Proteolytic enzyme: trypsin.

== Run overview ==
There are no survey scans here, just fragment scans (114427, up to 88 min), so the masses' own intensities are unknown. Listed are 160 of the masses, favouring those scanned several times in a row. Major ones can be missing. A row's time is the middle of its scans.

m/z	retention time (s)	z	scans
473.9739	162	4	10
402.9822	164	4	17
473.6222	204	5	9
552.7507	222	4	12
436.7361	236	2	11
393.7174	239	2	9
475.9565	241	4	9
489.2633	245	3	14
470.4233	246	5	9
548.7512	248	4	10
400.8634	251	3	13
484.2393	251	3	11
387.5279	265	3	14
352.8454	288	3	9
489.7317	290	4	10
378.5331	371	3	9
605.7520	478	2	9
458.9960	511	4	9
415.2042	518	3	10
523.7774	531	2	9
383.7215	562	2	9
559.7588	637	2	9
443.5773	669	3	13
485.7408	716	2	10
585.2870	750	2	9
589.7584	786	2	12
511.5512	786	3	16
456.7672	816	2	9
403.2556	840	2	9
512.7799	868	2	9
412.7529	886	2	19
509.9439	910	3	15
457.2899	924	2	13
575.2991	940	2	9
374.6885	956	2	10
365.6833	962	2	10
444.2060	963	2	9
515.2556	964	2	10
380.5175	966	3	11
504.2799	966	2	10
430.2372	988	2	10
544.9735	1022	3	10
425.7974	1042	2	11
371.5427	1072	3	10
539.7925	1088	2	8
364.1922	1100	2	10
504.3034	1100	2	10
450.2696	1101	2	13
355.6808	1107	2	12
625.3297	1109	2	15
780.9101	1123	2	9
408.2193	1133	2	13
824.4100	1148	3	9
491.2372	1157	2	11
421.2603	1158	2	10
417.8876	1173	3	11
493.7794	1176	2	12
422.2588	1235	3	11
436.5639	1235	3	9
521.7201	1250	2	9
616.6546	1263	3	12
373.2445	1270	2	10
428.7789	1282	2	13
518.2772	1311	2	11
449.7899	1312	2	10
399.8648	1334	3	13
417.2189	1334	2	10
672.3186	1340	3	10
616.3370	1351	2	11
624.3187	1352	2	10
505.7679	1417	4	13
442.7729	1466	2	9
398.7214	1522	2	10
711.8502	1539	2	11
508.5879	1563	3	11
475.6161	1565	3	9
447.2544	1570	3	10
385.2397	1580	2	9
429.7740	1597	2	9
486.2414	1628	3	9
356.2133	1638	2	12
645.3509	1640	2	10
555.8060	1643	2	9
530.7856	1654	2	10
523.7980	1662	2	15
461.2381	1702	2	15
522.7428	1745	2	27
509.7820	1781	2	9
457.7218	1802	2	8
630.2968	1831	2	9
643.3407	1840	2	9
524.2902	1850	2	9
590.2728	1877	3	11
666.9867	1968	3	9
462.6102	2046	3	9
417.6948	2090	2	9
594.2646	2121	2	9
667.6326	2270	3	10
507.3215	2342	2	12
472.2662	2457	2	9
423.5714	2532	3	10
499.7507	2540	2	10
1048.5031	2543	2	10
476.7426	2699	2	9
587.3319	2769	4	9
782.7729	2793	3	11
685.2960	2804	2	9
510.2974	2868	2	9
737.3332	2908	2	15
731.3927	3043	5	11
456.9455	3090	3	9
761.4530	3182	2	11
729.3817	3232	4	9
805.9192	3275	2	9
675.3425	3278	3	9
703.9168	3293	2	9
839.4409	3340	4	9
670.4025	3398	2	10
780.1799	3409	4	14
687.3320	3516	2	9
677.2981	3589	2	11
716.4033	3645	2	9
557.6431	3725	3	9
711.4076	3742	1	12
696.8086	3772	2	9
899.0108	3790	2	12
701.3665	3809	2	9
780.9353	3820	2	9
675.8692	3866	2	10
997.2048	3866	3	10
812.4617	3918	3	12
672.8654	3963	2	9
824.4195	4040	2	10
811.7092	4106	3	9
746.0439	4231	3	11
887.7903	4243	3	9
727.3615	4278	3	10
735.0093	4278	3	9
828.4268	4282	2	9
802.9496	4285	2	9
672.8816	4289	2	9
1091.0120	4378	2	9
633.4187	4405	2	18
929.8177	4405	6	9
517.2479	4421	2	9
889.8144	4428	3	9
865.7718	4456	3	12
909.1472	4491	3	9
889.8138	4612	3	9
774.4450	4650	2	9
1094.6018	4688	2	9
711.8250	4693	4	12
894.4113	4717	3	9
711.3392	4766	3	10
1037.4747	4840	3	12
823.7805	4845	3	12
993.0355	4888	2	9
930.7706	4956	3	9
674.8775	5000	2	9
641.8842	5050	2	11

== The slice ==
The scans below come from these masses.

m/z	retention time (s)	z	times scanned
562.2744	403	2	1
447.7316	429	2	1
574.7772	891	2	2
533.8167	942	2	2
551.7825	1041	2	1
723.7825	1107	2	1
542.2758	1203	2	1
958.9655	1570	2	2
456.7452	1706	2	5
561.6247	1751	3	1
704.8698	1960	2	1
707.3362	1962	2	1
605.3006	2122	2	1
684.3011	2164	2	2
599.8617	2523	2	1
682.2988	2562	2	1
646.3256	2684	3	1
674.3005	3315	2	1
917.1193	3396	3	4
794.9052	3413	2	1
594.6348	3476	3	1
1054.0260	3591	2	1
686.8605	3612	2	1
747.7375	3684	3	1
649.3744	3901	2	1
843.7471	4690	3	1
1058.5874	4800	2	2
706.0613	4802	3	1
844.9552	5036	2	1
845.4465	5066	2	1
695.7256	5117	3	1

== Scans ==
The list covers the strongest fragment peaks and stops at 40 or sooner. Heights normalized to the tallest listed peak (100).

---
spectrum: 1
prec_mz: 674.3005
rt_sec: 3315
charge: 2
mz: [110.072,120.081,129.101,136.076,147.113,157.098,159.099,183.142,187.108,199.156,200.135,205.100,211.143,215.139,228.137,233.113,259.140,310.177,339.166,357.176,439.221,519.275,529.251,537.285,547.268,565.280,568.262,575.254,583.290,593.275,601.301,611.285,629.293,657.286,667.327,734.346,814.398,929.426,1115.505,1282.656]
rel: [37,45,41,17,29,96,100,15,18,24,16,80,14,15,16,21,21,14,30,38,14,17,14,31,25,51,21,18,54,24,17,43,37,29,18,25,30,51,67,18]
Proposed peptides:
* TMWDFVEEYK	0.99
Annotated peaks: {"a2": 205.10, "y8": 1115.51, "y7": 929.43, "immonium F": 120.08, "y1-H2O": 129.10, "y6": 814.40, "y1": 147.11, "y4": 568.26, "y5": 667.33, "immonium Y": 136.08, "y2": 310.18, "y3": 439.22}

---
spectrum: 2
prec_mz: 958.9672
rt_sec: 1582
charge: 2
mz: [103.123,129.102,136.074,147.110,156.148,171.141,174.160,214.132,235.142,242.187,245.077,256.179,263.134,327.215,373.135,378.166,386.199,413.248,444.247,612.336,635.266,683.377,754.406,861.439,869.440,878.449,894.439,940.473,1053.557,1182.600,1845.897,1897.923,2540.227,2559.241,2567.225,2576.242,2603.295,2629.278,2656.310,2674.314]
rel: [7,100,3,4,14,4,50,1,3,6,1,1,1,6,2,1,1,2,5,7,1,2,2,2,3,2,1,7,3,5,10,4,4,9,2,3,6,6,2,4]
Proposed peptides:
* YVDEQVELADAAPAPEAK at M+1	0.99
Annotated peaks: {"y1-H2O": 129.10, "y6": 612.34, "y10": 940.47, "y12": 1182.60, "y4": 444.25, "y1": 147.11, "y9": 869.44, "y11": 1053.56, "immonium Y": 136.07, "a2": 235.14, "y8": 754.41, "y7": 683.38, "b2": 263.13, "b5": 635.27, "b3": 378.17}

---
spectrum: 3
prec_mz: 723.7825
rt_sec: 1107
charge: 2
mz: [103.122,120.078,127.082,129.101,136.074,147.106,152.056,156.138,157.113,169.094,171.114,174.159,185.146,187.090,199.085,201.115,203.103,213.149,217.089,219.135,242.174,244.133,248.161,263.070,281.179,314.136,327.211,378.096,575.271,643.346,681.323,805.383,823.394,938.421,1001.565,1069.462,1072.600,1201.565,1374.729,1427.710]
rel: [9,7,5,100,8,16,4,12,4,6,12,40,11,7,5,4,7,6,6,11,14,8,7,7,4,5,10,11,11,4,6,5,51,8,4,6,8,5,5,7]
Proposed peptides:
* M(+15.99)DDMDPSTFESR	0.90
Annotated peaks: {"y7": 823.39, "b3": 378.10, "y8": 938.42, "immonium F": 120.08, "b2": 263.07, "y9": 1069.46, "y7-H2O": 805.38}

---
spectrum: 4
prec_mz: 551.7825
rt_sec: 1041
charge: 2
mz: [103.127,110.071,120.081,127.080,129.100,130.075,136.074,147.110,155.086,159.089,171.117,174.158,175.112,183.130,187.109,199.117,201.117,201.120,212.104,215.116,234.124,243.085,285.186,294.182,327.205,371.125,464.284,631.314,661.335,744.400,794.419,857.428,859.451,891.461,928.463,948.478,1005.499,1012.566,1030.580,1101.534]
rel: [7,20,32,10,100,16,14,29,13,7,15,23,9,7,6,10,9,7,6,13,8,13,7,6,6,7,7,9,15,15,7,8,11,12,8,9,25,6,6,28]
Proposed peptides:
* PGGPTNDFGIK	0.99
Annotated peaks: {"y1-H2O": 129.10, "immonium F": 120.08, "y1": 147.11, "y10": 1005.50, "y8": 891.46, "y9": 948.48, "y4": 464.28, "y7": 794.42, "b3": 212.10}

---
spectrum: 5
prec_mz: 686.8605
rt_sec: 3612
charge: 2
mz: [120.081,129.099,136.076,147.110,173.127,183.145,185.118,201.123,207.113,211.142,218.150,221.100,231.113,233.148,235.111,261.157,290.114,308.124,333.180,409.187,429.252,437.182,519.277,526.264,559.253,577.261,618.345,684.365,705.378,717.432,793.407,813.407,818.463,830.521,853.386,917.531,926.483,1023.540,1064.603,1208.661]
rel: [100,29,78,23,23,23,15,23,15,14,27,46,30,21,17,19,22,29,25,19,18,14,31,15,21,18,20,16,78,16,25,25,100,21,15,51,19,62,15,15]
Proposed peptides:
* FTTPIELFYNK	0.99
Annotated peaks: {"immonium F": 120.08, "immonium Y": 136.08, "y8": 1023.54, "b2-H2O": 231.11, "y1-H2O": 129.10, "y6": 813.41, "y1": 147.11, "y7": 926.48, "y2": 261.16, "y5": 684.37}

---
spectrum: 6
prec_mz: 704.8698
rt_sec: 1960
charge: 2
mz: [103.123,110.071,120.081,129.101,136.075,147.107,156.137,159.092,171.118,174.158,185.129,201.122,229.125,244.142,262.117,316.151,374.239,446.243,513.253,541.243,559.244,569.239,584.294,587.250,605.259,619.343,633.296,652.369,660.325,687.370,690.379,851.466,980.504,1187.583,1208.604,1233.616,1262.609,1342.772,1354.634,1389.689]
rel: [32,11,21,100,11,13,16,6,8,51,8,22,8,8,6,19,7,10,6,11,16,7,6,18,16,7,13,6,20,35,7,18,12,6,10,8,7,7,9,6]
Proposed peptides:
* SLDLEAQYQITK	0.99
Annotated peaks: {"y1-H2O": 129.10, "b2": 201.12, "b3": 316.15, "y7": 851.47, "y8": 980.50, "immonium Y": 136.08, "y10": 1208.60, "b11": 1262.61, "y5": 652.37}

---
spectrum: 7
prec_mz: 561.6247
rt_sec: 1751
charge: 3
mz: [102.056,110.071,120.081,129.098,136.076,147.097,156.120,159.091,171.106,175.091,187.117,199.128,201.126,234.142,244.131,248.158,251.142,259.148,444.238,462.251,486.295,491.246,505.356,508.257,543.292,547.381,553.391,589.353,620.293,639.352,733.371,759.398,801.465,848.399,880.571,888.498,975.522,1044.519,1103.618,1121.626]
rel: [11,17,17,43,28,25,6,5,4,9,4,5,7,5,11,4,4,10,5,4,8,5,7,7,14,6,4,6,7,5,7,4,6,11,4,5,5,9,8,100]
Proposed peptides:
* SSLLHTPVDLENETK	0.90
Annotated peaks: {"immonium H": 110.07, "y7": 848.40, "immonium E": 102.06, "y9": 1044.52, "y6": 733.37, "y5": 620.29, "b6": 639.35, "y4": 491.25, "y2": 248.16}

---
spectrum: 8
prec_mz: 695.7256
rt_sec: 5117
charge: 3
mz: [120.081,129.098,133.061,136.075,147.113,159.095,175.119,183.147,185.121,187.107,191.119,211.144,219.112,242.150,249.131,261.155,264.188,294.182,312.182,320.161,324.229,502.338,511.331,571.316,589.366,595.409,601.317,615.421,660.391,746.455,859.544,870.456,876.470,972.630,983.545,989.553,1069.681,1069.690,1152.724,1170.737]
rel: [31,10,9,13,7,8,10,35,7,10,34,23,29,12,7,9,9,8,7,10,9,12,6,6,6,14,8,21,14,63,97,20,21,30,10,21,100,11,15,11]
Proposed peptides:
* IQLSELADLILESPTTTIK	0.90
Annotated peaks: {"y8": 876.47, "y9": 989.55, "b8": 870.46, "y6": 660.39, "b2": 242.15, "b9": 983.55, "y1": 147.11, "b5": 571.32}

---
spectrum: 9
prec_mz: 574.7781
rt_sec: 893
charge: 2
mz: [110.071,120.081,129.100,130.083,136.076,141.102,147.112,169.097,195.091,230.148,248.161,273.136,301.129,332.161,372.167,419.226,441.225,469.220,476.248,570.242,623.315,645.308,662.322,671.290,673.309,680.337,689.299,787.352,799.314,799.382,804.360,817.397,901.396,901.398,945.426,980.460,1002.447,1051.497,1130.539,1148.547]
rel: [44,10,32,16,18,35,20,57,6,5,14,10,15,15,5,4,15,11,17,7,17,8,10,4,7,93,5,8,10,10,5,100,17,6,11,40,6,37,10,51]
Proposed peptides:
* PAYHGFGGNTK	0.99
Annotated peaks: {"y8": 817.40, "y7": 680.34, "b2": 169.10, "precursor": 1148.55, "immonium H": 110.07, "y9": 980.46, "y10": 1051.50, "a2": 141.10, "y1": 147.11, "immonium Y": 136.08, "y6": 623.32, "b9": 901.40, "y5": 476.25, "a4": 441.23, "b3": 332.16, "int YH": 301.13, "y2": 248.16, "b4": 469.22, "y7-H2O": 662.32, "y8-H2O": 799.38, "int YH-CO": 273.14, "immonium F": 120.08, "b8": 787.35, "b6": 673.31, "b10": 1002.45, "y2-H2O": 230.15, "int AYH": 372.17, "y4": 419.23}

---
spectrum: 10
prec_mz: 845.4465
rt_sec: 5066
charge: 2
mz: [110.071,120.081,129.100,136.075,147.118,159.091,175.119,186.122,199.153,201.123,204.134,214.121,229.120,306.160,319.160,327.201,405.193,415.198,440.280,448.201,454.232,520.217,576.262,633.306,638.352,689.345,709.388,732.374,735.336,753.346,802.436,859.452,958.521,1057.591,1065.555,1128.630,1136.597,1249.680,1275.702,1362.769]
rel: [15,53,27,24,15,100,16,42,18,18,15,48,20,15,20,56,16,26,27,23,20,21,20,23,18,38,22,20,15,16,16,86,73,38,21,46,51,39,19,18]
Proposed peptides:
* LDWFAVVGIIQEN(+0.98)GK	0.99
Annotated peaks: {"immonium W": 159.09, "y8": 859.45, "y9": 958.52, "int AVVG": 327.20, "immonium F": 120.08, "y11": 1128.63, "y2-H2O": 186.12, "y10": 1057.59, "y6": 689.35, "b3": 415.20, "b5": 633.31, "y4": 448.20, "int DWFA": 520.22, "y5": 576.26, "b6": 732.37, "y3": 319.16, "b2": 229.12, "y12": 1275.70, "a2": 201.12, "y12²⁺": 638.35, "y7": 802.44, "int WFA": 405.19, "y2": 204.13}

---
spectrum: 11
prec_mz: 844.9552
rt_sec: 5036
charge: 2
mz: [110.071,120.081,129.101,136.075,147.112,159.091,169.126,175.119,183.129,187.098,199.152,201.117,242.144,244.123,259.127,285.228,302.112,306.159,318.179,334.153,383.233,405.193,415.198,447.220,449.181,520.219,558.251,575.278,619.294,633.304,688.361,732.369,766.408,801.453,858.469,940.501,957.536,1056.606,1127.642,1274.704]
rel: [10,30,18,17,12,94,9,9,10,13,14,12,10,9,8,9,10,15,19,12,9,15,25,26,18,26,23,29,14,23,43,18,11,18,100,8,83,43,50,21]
Against scan 10, this peptide measures about 0.98 Da lighter. The peaks in common include scan 10's b3, b5 and b6. Shifted by that mass: scan 10's y3 to 318.18, y4 to 447.22, y5 to 575.28, y6 to 688.36, y7 to 801.45.
Proposed peptides:
* LDWFAVVGIIQENGK	0.99
Annotated peaks: {"y8": 858.47, "immonium W": 159.09, "y9": 957.54, "y11": 1127.64, "y6": 688.36, "y10": 1056.61, "immonium F": 120.08, "y5": 575.28, "y4": 447.22, "int DWFA": 520.22, "b3": 415.20, "y5-NH3": 558.25, "b5": 633.30, "y12": 1274.70, "y3": 318.18, "y1-H2O": 129.10, "int DWF": 449.18, "y7": 801.45, "b6": 732.37, "int WF-CO": 306.16, "int WFA": 405.19, "int WF": 334.15, "y1": 147.11, "int DW": 302.11, "y9-NH3": 940.50}

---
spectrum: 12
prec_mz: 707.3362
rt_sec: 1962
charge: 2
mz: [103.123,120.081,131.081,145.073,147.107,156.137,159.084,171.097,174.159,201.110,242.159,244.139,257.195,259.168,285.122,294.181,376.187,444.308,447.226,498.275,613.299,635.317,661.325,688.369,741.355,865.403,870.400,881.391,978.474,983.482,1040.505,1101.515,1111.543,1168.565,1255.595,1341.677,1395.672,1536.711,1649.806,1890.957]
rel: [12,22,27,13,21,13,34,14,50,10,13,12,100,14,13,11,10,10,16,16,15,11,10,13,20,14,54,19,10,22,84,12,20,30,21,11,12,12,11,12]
Proposed peptides:
* SASGAGLEQDGFFK	0.99
Annotated peaks: {"y9": 1040.51, "y7": 870.40, "y11": 1168.57, "a2": 131.08, "immonium F": 120.08, "y8": 983.48, "y12": 1255.60, "y10": 1111.54, "y6": 741.36, "y4": 498.28, "y5": 613.30, "b4-H2O": 285.12, "y2": 294.18}

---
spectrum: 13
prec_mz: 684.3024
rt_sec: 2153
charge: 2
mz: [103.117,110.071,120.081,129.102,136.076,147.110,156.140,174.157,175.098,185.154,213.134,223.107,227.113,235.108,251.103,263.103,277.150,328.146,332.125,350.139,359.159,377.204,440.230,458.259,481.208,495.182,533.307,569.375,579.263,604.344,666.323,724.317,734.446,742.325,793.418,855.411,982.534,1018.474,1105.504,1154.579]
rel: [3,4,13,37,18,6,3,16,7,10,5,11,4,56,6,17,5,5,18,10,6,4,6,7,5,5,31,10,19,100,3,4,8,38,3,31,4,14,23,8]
Proposed peptides:
* DFSYLYSDETK	0.99
Annotated peaks: {"a2": 235.11, "y6": 742.33, "y1-H2O": 129.10, "y7": 855.41, "y9": 1105.50, "y5": 579.26, "b3-H2O": 332.13, "immonium Y": 136.08, "b2": 263.10, "y8": 1018.47, "immonium F": 120.08, "int SY-CO": 223.11, "b3": 350.14, "int SY": 251.10, "y1": 147.11, "b4-H2O": 495.18, "y3": 377.20, "y6-H2O": 724.32}

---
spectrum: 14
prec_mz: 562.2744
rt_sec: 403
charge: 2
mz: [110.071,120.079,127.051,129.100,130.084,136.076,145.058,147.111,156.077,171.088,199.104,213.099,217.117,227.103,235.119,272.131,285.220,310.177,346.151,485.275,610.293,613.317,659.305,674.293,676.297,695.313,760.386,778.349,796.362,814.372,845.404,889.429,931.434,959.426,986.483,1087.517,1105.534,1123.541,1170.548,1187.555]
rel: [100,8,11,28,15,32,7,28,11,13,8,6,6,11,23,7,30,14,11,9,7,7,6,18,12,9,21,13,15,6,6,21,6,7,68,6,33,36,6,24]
Proposed peptides:
* HPEFTTTYK	0.99
Annotated peaks: {"immonium H": 110.07, "y8": 986.48, "precursor": 1123.54, "immonium Y": 136.08, "y1": 147.11, "y1-H2O": 129.10, "b2": 235.12, "y7": 889.43, "y6": 760.39, "b7-H2O": 796.36, "y2": 310.18, "int PE": 227.10, "b3-H2O": 346.15, "b6-H2O": 695.31, "immonium F": 120.08, "y5": 613.32, "b8-H2O": 959.43, "b7": 814.37}

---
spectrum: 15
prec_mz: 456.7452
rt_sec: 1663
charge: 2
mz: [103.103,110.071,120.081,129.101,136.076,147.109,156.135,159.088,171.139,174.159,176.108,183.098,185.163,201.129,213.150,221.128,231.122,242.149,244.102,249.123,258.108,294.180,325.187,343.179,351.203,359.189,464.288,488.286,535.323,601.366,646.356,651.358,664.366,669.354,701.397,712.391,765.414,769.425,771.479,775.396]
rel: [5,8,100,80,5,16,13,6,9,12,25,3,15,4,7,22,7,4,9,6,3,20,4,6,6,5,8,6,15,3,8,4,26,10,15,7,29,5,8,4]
Proposed peptides:
* FTEAGLFK	0.99
Annotated peaks: {"immonium F": 120.08, "y1-H2O": 129.10, "y7": 765.41, "y6": 664.37, "a2": 221.13, "y2": 294.18, "y5": 535.32, "y4": 464.29, "y6-H2O": 646.36, "b2": 249.12, "int AGL": 242.15, "int EAG": 258.11}

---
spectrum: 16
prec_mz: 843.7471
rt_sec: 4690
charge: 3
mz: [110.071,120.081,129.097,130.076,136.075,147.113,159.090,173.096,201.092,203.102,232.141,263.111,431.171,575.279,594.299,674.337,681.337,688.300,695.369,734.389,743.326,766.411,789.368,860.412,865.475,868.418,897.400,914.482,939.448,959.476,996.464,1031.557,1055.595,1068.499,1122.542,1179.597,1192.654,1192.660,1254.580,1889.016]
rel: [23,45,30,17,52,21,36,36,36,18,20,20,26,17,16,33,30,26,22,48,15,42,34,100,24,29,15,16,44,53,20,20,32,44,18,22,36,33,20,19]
Proposed peptides:
* FPQVYVPTVFDNYVADVEVDGR	0.90
Annotated peaks: {"y8": 860.41, "y9": 959.48, "immonium Y": 136.08, "b6": 734.39, "immonium F": 120.08, "y17-NH3²⁺": 939.45, "y7": 789.37, "y2": 232.14, "b9": 1031.56, "y10": 1122.54, "y5": 575.28, "b8-H2O": 914.48}
Probable second peptide in the scan: AVGDNDPLDVLEIGEQVAYTGQVK, 3+, precursor 844.09. Ions: y1 147.11, y6 695.37, y7 766.41, y8 865.48, b9 897.40, b10 996.46, y11 1179.60

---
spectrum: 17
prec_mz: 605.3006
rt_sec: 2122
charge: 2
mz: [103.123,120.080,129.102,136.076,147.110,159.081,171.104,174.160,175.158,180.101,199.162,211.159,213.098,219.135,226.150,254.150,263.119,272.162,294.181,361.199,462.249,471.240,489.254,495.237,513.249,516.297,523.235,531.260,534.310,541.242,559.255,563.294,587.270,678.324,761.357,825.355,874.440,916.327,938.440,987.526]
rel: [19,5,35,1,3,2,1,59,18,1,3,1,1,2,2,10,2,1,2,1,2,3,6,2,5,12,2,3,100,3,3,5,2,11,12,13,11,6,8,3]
Proposed peptides:
* GTLLM(+15.99)DTTWR	0.90
Annotated peaks: {"y6": 825.36, "y6-CH4SO": 761.36, "y7-CH4SO": 874.44, "y5": 678.32, "b3-H2O": 254.15, "y7": 938.44, "y4": 563.29, "y8-CH4SO": 987.53, "y3": 462.25, "y2": 361.20, "b3": 272.16}

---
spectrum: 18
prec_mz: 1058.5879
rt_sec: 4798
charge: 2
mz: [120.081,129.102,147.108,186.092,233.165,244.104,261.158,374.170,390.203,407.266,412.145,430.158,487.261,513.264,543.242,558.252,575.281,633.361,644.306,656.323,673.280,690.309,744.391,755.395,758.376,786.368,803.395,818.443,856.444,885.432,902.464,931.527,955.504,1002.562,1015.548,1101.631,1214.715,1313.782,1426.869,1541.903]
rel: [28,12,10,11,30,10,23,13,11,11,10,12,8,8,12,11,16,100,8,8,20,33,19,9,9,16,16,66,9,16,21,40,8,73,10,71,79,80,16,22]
Proposed peptides:
* FLENADIVIVAIGQPEFIK	0.99
Annotated peaks: {"y5": 633.36, "y12": 1313.78, "y11": 1214.72, "y9": 1002.56, "y10": 1101.63, "y7": 818.44, "y8": 931.53, "b6": 690.31, "a2": 233.17, "immonium F": 120.08, "b2": 261.16, "y14": 1541.90, "b8": 902.46, "b6-NH3": 673.28, "y6-NH3": 744.39, "b5": 575.28, "y13": 1426.87, "b7": 803.40, "b7-NH3": 786.37, "b8-NH3": 885.43, "int PEF": 374.17, "y1-H2O": 129.10, "int ENAD": 430.16, "y3": 407.27, "b5-NH3": 558.25, "b3": 390.20, "b9": 1015.55}

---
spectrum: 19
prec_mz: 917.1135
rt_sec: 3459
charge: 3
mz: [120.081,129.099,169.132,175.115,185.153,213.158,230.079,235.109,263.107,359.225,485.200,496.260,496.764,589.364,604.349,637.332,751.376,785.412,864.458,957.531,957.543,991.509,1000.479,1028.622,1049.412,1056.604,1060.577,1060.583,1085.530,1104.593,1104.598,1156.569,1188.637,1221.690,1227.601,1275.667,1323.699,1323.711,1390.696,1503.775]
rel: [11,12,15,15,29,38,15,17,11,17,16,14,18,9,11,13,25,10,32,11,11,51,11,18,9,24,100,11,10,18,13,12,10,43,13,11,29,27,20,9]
Proposed peptides:
* DFSTNPNSADVVLNSQPVLNYDALR	0.90
Annotated peaks: {"y9": 1060.58, "y7": 864.46, "y6": 751.38, "a2": 235.11, "int PNSAD": 485.20, "y5": 637.33, "y11": 1275.67, "b2": 263.11, "immonium F": 120.08, "y10": 1188.64, "b10": 1049.41}
Probable second peptide in the scan: AANDSFAANWGVMVSHR, 2+, precursor 916.93. Ions: y7 785.41, y9 1085.53, y10 1156.57, y11 1227.60

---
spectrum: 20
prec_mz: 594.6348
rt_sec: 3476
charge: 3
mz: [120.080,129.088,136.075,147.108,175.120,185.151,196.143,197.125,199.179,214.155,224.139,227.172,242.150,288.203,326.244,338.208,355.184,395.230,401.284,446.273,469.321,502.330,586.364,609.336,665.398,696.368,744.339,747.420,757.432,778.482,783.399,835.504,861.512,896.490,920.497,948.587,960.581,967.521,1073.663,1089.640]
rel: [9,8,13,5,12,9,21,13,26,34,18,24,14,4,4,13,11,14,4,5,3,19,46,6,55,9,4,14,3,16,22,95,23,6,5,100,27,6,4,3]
Proposed peptides:
* EEVASDIAALSSYGTIR	0.90
Annotated peaks: {"y7": 783.40, "immonium Y": 136.08, "y1": 175.12, "y6": 696.37, "y9": 967.52, "y8": 896.49, "y5": 609.34, "y4": 446.27, "y2": 288.20, "b7": 744.34}

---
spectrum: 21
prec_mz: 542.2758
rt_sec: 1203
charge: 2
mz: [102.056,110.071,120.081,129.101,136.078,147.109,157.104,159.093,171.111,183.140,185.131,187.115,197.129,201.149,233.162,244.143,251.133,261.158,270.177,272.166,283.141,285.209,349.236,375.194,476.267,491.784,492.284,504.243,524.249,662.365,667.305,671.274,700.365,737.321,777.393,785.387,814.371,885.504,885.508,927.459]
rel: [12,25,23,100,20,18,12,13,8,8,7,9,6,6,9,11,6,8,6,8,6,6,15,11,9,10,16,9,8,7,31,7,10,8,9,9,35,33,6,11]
Proposed peptides:
* GVIFYENGGK	0.99
Annotated peaks: {"a2": 129.10, "y7": 814.37, "y6": 667.31, "immonium F": 120.08, "immonium Y": 136.08, "immonium E": 102.06, "y4": 375.19, "y8": 927.46, "y5": 504.24, "y3": 261.16, "b3": 270.18}

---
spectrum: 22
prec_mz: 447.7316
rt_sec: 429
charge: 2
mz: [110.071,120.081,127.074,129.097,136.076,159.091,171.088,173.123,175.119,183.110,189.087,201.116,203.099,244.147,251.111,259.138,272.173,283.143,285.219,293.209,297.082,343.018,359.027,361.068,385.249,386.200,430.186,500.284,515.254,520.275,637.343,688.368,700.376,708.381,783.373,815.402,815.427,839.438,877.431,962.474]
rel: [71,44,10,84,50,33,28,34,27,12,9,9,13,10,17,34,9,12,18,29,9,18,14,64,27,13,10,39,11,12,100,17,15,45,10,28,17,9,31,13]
Proposed peptides:
* WAHDLPR	0.99
Annotated peaks: {"y5": 637.34, "immonium H": 110.07, "y6": 708.38, "y4": 500.28, "immonium W": 159.09, "y1": 175.12, "y2": 272.17}

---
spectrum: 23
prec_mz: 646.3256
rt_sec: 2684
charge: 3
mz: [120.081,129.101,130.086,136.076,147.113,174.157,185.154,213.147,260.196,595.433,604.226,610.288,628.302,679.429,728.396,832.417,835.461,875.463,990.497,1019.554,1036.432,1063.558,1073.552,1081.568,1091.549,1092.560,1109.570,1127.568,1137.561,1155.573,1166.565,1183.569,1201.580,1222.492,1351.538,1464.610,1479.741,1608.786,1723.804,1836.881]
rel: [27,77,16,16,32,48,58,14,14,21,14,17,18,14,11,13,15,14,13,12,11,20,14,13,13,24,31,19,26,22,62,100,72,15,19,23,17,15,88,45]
Proposed peptides:
* VLDEYRDIEDADELIK at M+1	0.80
Annotated peaks: {"y14": 1723.80, "y1-H2O": 129.10, "y15": 1836.88, "y1": 147.11, "y12": 1479.74, "immonium Y": 136.08, "y1-NH3": 130.09, "y13": 1608.79, "y2": 260.20}

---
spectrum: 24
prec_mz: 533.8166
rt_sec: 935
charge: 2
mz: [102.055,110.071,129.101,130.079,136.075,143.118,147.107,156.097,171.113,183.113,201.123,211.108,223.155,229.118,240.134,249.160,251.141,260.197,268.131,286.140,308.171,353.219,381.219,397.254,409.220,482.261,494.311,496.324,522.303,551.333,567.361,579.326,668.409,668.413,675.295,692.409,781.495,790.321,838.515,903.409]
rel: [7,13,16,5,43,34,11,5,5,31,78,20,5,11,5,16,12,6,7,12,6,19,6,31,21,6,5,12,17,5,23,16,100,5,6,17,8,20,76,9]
Proposed peptides:
* EVGITAVHIK	0.99
Annotated peaks: {"y6": 668.41, "a2": 201.12, "y8": 838.52, "int GI-CO": 143.12, "y3": 397.25, "y5": 567.36, "int TAVH": 409.22, "b2-H2O": 211.11, "y1-H2O": 129.10, "immonium H": 110.07, "y4": 496.32, "b3": 286.14, "b2": 229.12, "y7": 781.50, "b3-H2O": 268.13, "a1": 102.06, "y2": 260.20, "b5-H2O": 482.26, "int AVH": 308.17, "int GI": 171.11}

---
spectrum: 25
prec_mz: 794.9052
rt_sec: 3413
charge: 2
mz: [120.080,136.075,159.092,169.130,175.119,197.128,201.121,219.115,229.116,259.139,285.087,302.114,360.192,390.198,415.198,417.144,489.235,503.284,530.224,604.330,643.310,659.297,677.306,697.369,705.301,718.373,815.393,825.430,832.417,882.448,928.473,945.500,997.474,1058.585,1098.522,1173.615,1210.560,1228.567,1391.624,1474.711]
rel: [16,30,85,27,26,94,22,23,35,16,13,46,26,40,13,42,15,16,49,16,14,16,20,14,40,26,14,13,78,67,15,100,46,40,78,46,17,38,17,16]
Proposed peptides:
* IDWDILNNTINEK at M+1	0.99
Annotated peaks: {"y8": 945.50, "immonium W": 159.09, "y7": 832.42, "b4": 530.22, "int DW": 302.11, "y10": 1173.62, "y9": 1058.59, "y3": 390.20, "b2": 229.12, "y6": 718.37, "a2": 201.12, "y12": 1474.71, "y5": 604.33, "y4": 503.28, "y8-NH3": 928.47, "b5": 643.31, "y7-NH3": 815.39, "b3": 415.20}

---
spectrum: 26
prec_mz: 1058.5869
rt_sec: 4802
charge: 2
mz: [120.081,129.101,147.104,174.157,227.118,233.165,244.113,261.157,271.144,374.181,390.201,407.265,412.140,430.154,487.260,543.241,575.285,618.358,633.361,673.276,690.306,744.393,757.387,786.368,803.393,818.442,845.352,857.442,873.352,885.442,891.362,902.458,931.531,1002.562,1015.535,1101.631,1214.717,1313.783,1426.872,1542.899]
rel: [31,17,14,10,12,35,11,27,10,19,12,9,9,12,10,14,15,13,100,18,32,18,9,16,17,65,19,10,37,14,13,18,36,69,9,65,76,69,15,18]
Same precursor as scan 18 and at about the same time. Shared peaks include scan 18's y5, y7, y8, y9, y10, y11, y12 and y13.
Proposed peptides:
* FLENADIVIVAIGQPEFIK	0.99
Annotated peaks: {"y5": 633.36, "y11": 1214.72, "y12": 1313.78, "y9": 1002.56, "y7": 818.44, "y10": 1101.63, "y8": 931.53, "a2": 233.17, "b6": 690.31, "immonium F": 120.08, "b2": 261.16, "y6-NH3": 744.39, "b8": 902.46, "b6-NH3": 673.28, "y1-H2O": 129.10, "b7": 803.39, "b7-NH3": 786.37, "y13": 1426.87, "b5": 575.29, "b8-NH3": 885.44, "b3": 390.20, "int ENAD": 430.15, "y3": 407.27, "b9": 1015.54}

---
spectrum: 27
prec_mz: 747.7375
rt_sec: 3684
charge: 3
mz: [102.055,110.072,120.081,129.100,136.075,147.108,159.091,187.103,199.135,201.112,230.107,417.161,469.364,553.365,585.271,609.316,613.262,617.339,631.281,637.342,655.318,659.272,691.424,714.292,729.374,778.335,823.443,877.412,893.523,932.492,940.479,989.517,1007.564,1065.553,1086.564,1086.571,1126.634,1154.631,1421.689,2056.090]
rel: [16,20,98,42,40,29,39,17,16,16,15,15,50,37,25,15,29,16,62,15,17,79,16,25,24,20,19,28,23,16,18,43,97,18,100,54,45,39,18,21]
Proposed peptides:
* ALVDRPALGNFPGSDLEDILK at M+1	0.90
Annotated peaks: {"y10": 1086.56, "immonium F": 120.08, "b10": 1007.56, "a11": 1126.63, "y9": 989.52, "b11": 1154.63, "b9": 893.52, "y19": 2056.09, "y8": 932.49, "immonium E": 102.06}

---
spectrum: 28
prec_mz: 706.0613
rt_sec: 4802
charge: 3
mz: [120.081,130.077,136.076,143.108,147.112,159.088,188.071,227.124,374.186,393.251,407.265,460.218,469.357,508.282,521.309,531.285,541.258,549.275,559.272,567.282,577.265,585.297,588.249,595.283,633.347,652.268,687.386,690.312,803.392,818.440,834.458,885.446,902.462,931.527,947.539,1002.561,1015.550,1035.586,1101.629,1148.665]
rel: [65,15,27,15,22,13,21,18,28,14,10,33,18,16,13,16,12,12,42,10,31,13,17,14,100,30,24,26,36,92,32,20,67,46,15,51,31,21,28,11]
Same neutral mass as scan 18, at another charge and at about the same time. Recurring here: that scan's b7, b8, b9, y3, y7, y8, y9 and y10.
Proposed peptides:
* FLENADIVIVAIGQPEFIK	0.99
Annotated peaks: {"y7": 818.44, "b8": 902.46, "immonium F": 120.08, "y9": 1002.56, "y8": 931.53, "b7": 803.39, "b9": 1015.55, "y10": 1101.63, "b6": 690.31, "y1": 147.11, "y3": 407.27}

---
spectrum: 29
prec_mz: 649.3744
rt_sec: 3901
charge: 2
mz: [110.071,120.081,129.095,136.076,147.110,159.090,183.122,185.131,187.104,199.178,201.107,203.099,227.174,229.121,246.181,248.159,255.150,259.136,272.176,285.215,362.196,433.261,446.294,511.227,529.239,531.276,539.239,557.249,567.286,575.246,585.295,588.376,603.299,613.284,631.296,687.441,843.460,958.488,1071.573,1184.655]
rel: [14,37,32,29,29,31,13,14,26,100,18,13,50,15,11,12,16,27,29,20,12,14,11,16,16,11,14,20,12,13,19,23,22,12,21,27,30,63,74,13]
Proposed peptides:
* LLIDSYFSIVK	0.99
Annotated peaks: {"a2": 199.18, "y9": 1071.57, "y8": 958.49, "b2": 227.17, "immonium F": 120.08, "y7": 843.46, "immonium Y": 136.08, "y10": 1184.66, "y2": 246.18, "y4": 446.29}

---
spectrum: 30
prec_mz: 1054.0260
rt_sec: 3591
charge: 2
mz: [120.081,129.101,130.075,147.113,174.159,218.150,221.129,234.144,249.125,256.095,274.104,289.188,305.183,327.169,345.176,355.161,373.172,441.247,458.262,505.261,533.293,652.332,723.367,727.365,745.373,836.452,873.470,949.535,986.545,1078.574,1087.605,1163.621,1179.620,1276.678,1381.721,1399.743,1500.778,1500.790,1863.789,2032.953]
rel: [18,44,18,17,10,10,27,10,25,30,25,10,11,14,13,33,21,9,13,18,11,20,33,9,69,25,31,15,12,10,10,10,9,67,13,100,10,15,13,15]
Proposed peptides: not identified

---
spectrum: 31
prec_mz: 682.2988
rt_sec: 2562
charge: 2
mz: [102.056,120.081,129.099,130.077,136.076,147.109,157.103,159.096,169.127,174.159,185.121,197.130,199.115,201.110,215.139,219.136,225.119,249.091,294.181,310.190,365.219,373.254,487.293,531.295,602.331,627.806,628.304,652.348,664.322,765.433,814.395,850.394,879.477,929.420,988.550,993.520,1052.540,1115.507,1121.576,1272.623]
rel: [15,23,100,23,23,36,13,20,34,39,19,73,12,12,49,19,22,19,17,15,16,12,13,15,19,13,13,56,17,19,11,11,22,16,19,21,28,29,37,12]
Against scan 1, this peptide measures about 16.00 Da heavier. Shared peaks include that scan's y6, y7 and y8.
Proposed peptides:
* TM(+15.99)WDFVEEYK	0.65
Annotated peaks: {"y8": 1115.51, "immonium Y": 136.08, "immonium F": 120.08, "b2": 249.09, "y7": 929.42, "immonium E": 102.06, "y6": 814.40}

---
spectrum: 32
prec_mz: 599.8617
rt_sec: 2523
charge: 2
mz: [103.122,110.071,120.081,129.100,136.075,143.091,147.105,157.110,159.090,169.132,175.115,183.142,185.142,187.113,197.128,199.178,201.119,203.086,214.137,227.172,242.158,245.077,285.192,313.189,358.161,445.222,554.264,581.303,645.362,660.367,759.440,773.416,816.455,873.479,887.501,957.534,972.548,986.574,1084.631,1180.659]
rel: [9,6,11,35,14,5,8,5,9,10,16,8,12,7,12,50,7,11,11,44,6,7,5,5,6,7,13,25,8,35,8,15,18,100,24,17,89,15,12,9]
Proposed peptides:
* ILVGGVGELVSR	0.90
Annotated peaks: {"y9": 873.48, "y10": 972.55, "a2": 199.18, "b2": 227.17, "y6": 660.37, "y8": 816.46, "y7": 759.44, "int VGGV": 313.19}

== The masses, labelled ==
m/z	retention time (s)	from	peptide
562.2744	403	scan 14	HPEFTTTYK
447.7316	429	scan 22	WAHDLPR
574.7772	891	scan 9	PAYHGFGGNTK
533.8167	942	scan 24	EVGITAVHIK
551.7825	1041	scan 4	PGGPTNDFGIK
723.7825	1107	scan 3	M(+15.99)DDMDPSTFESR
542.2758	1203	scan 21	GVIFYENGGK
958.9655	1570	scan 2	YVDEQVELADAAPAPEAK at M+1
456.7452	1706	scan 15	FTEAGLFK
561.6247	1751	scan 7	SSLLHTPVDLENETK
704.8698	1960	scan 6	SLDLEAQYQITK
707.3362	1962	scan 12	SASGAGLEQDGFFK
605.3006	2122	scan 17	GTLLM(+15.99)DTTWR
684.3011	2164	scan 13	DFSYLYSDETK
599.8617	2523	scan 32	ILVGGVGELVSR
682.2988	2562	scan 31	TM(+15.99)WDFVEEYK (uncertain)
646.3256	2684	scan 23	VLDEYRDIEDADELIK at M+1 (uncertain)
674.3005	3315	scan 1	TMWDFVEEYK
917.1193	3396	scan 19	DFSTNPNSADVVLNSQPVLNYDALR
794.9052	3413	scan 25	IDWDILNNTINEK at M+1
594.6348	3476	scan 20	EEVASDIAALSSYGTIR
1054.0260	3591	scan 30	unknown
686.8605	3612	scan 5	FTTPIELFYNK
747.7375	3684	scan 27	ALVDRPALGNFPGSDLEDILK at M+1
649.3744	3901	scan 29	LLIDSYFSIVK
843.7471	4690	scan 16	FPQVYVPTVFDNYVADVEVDGR
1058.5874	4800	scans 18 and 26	FLENADIVIVAIGQPEFIK
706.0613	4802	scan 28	FLENADIVIVAIGQPEFIK
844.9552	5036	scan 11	LDWFAVVGIIQENGK
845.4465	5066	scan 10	LDWFAVVGIIQEN(+0.98)GK
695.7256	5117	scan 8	IQLSELADLILESPTTTIK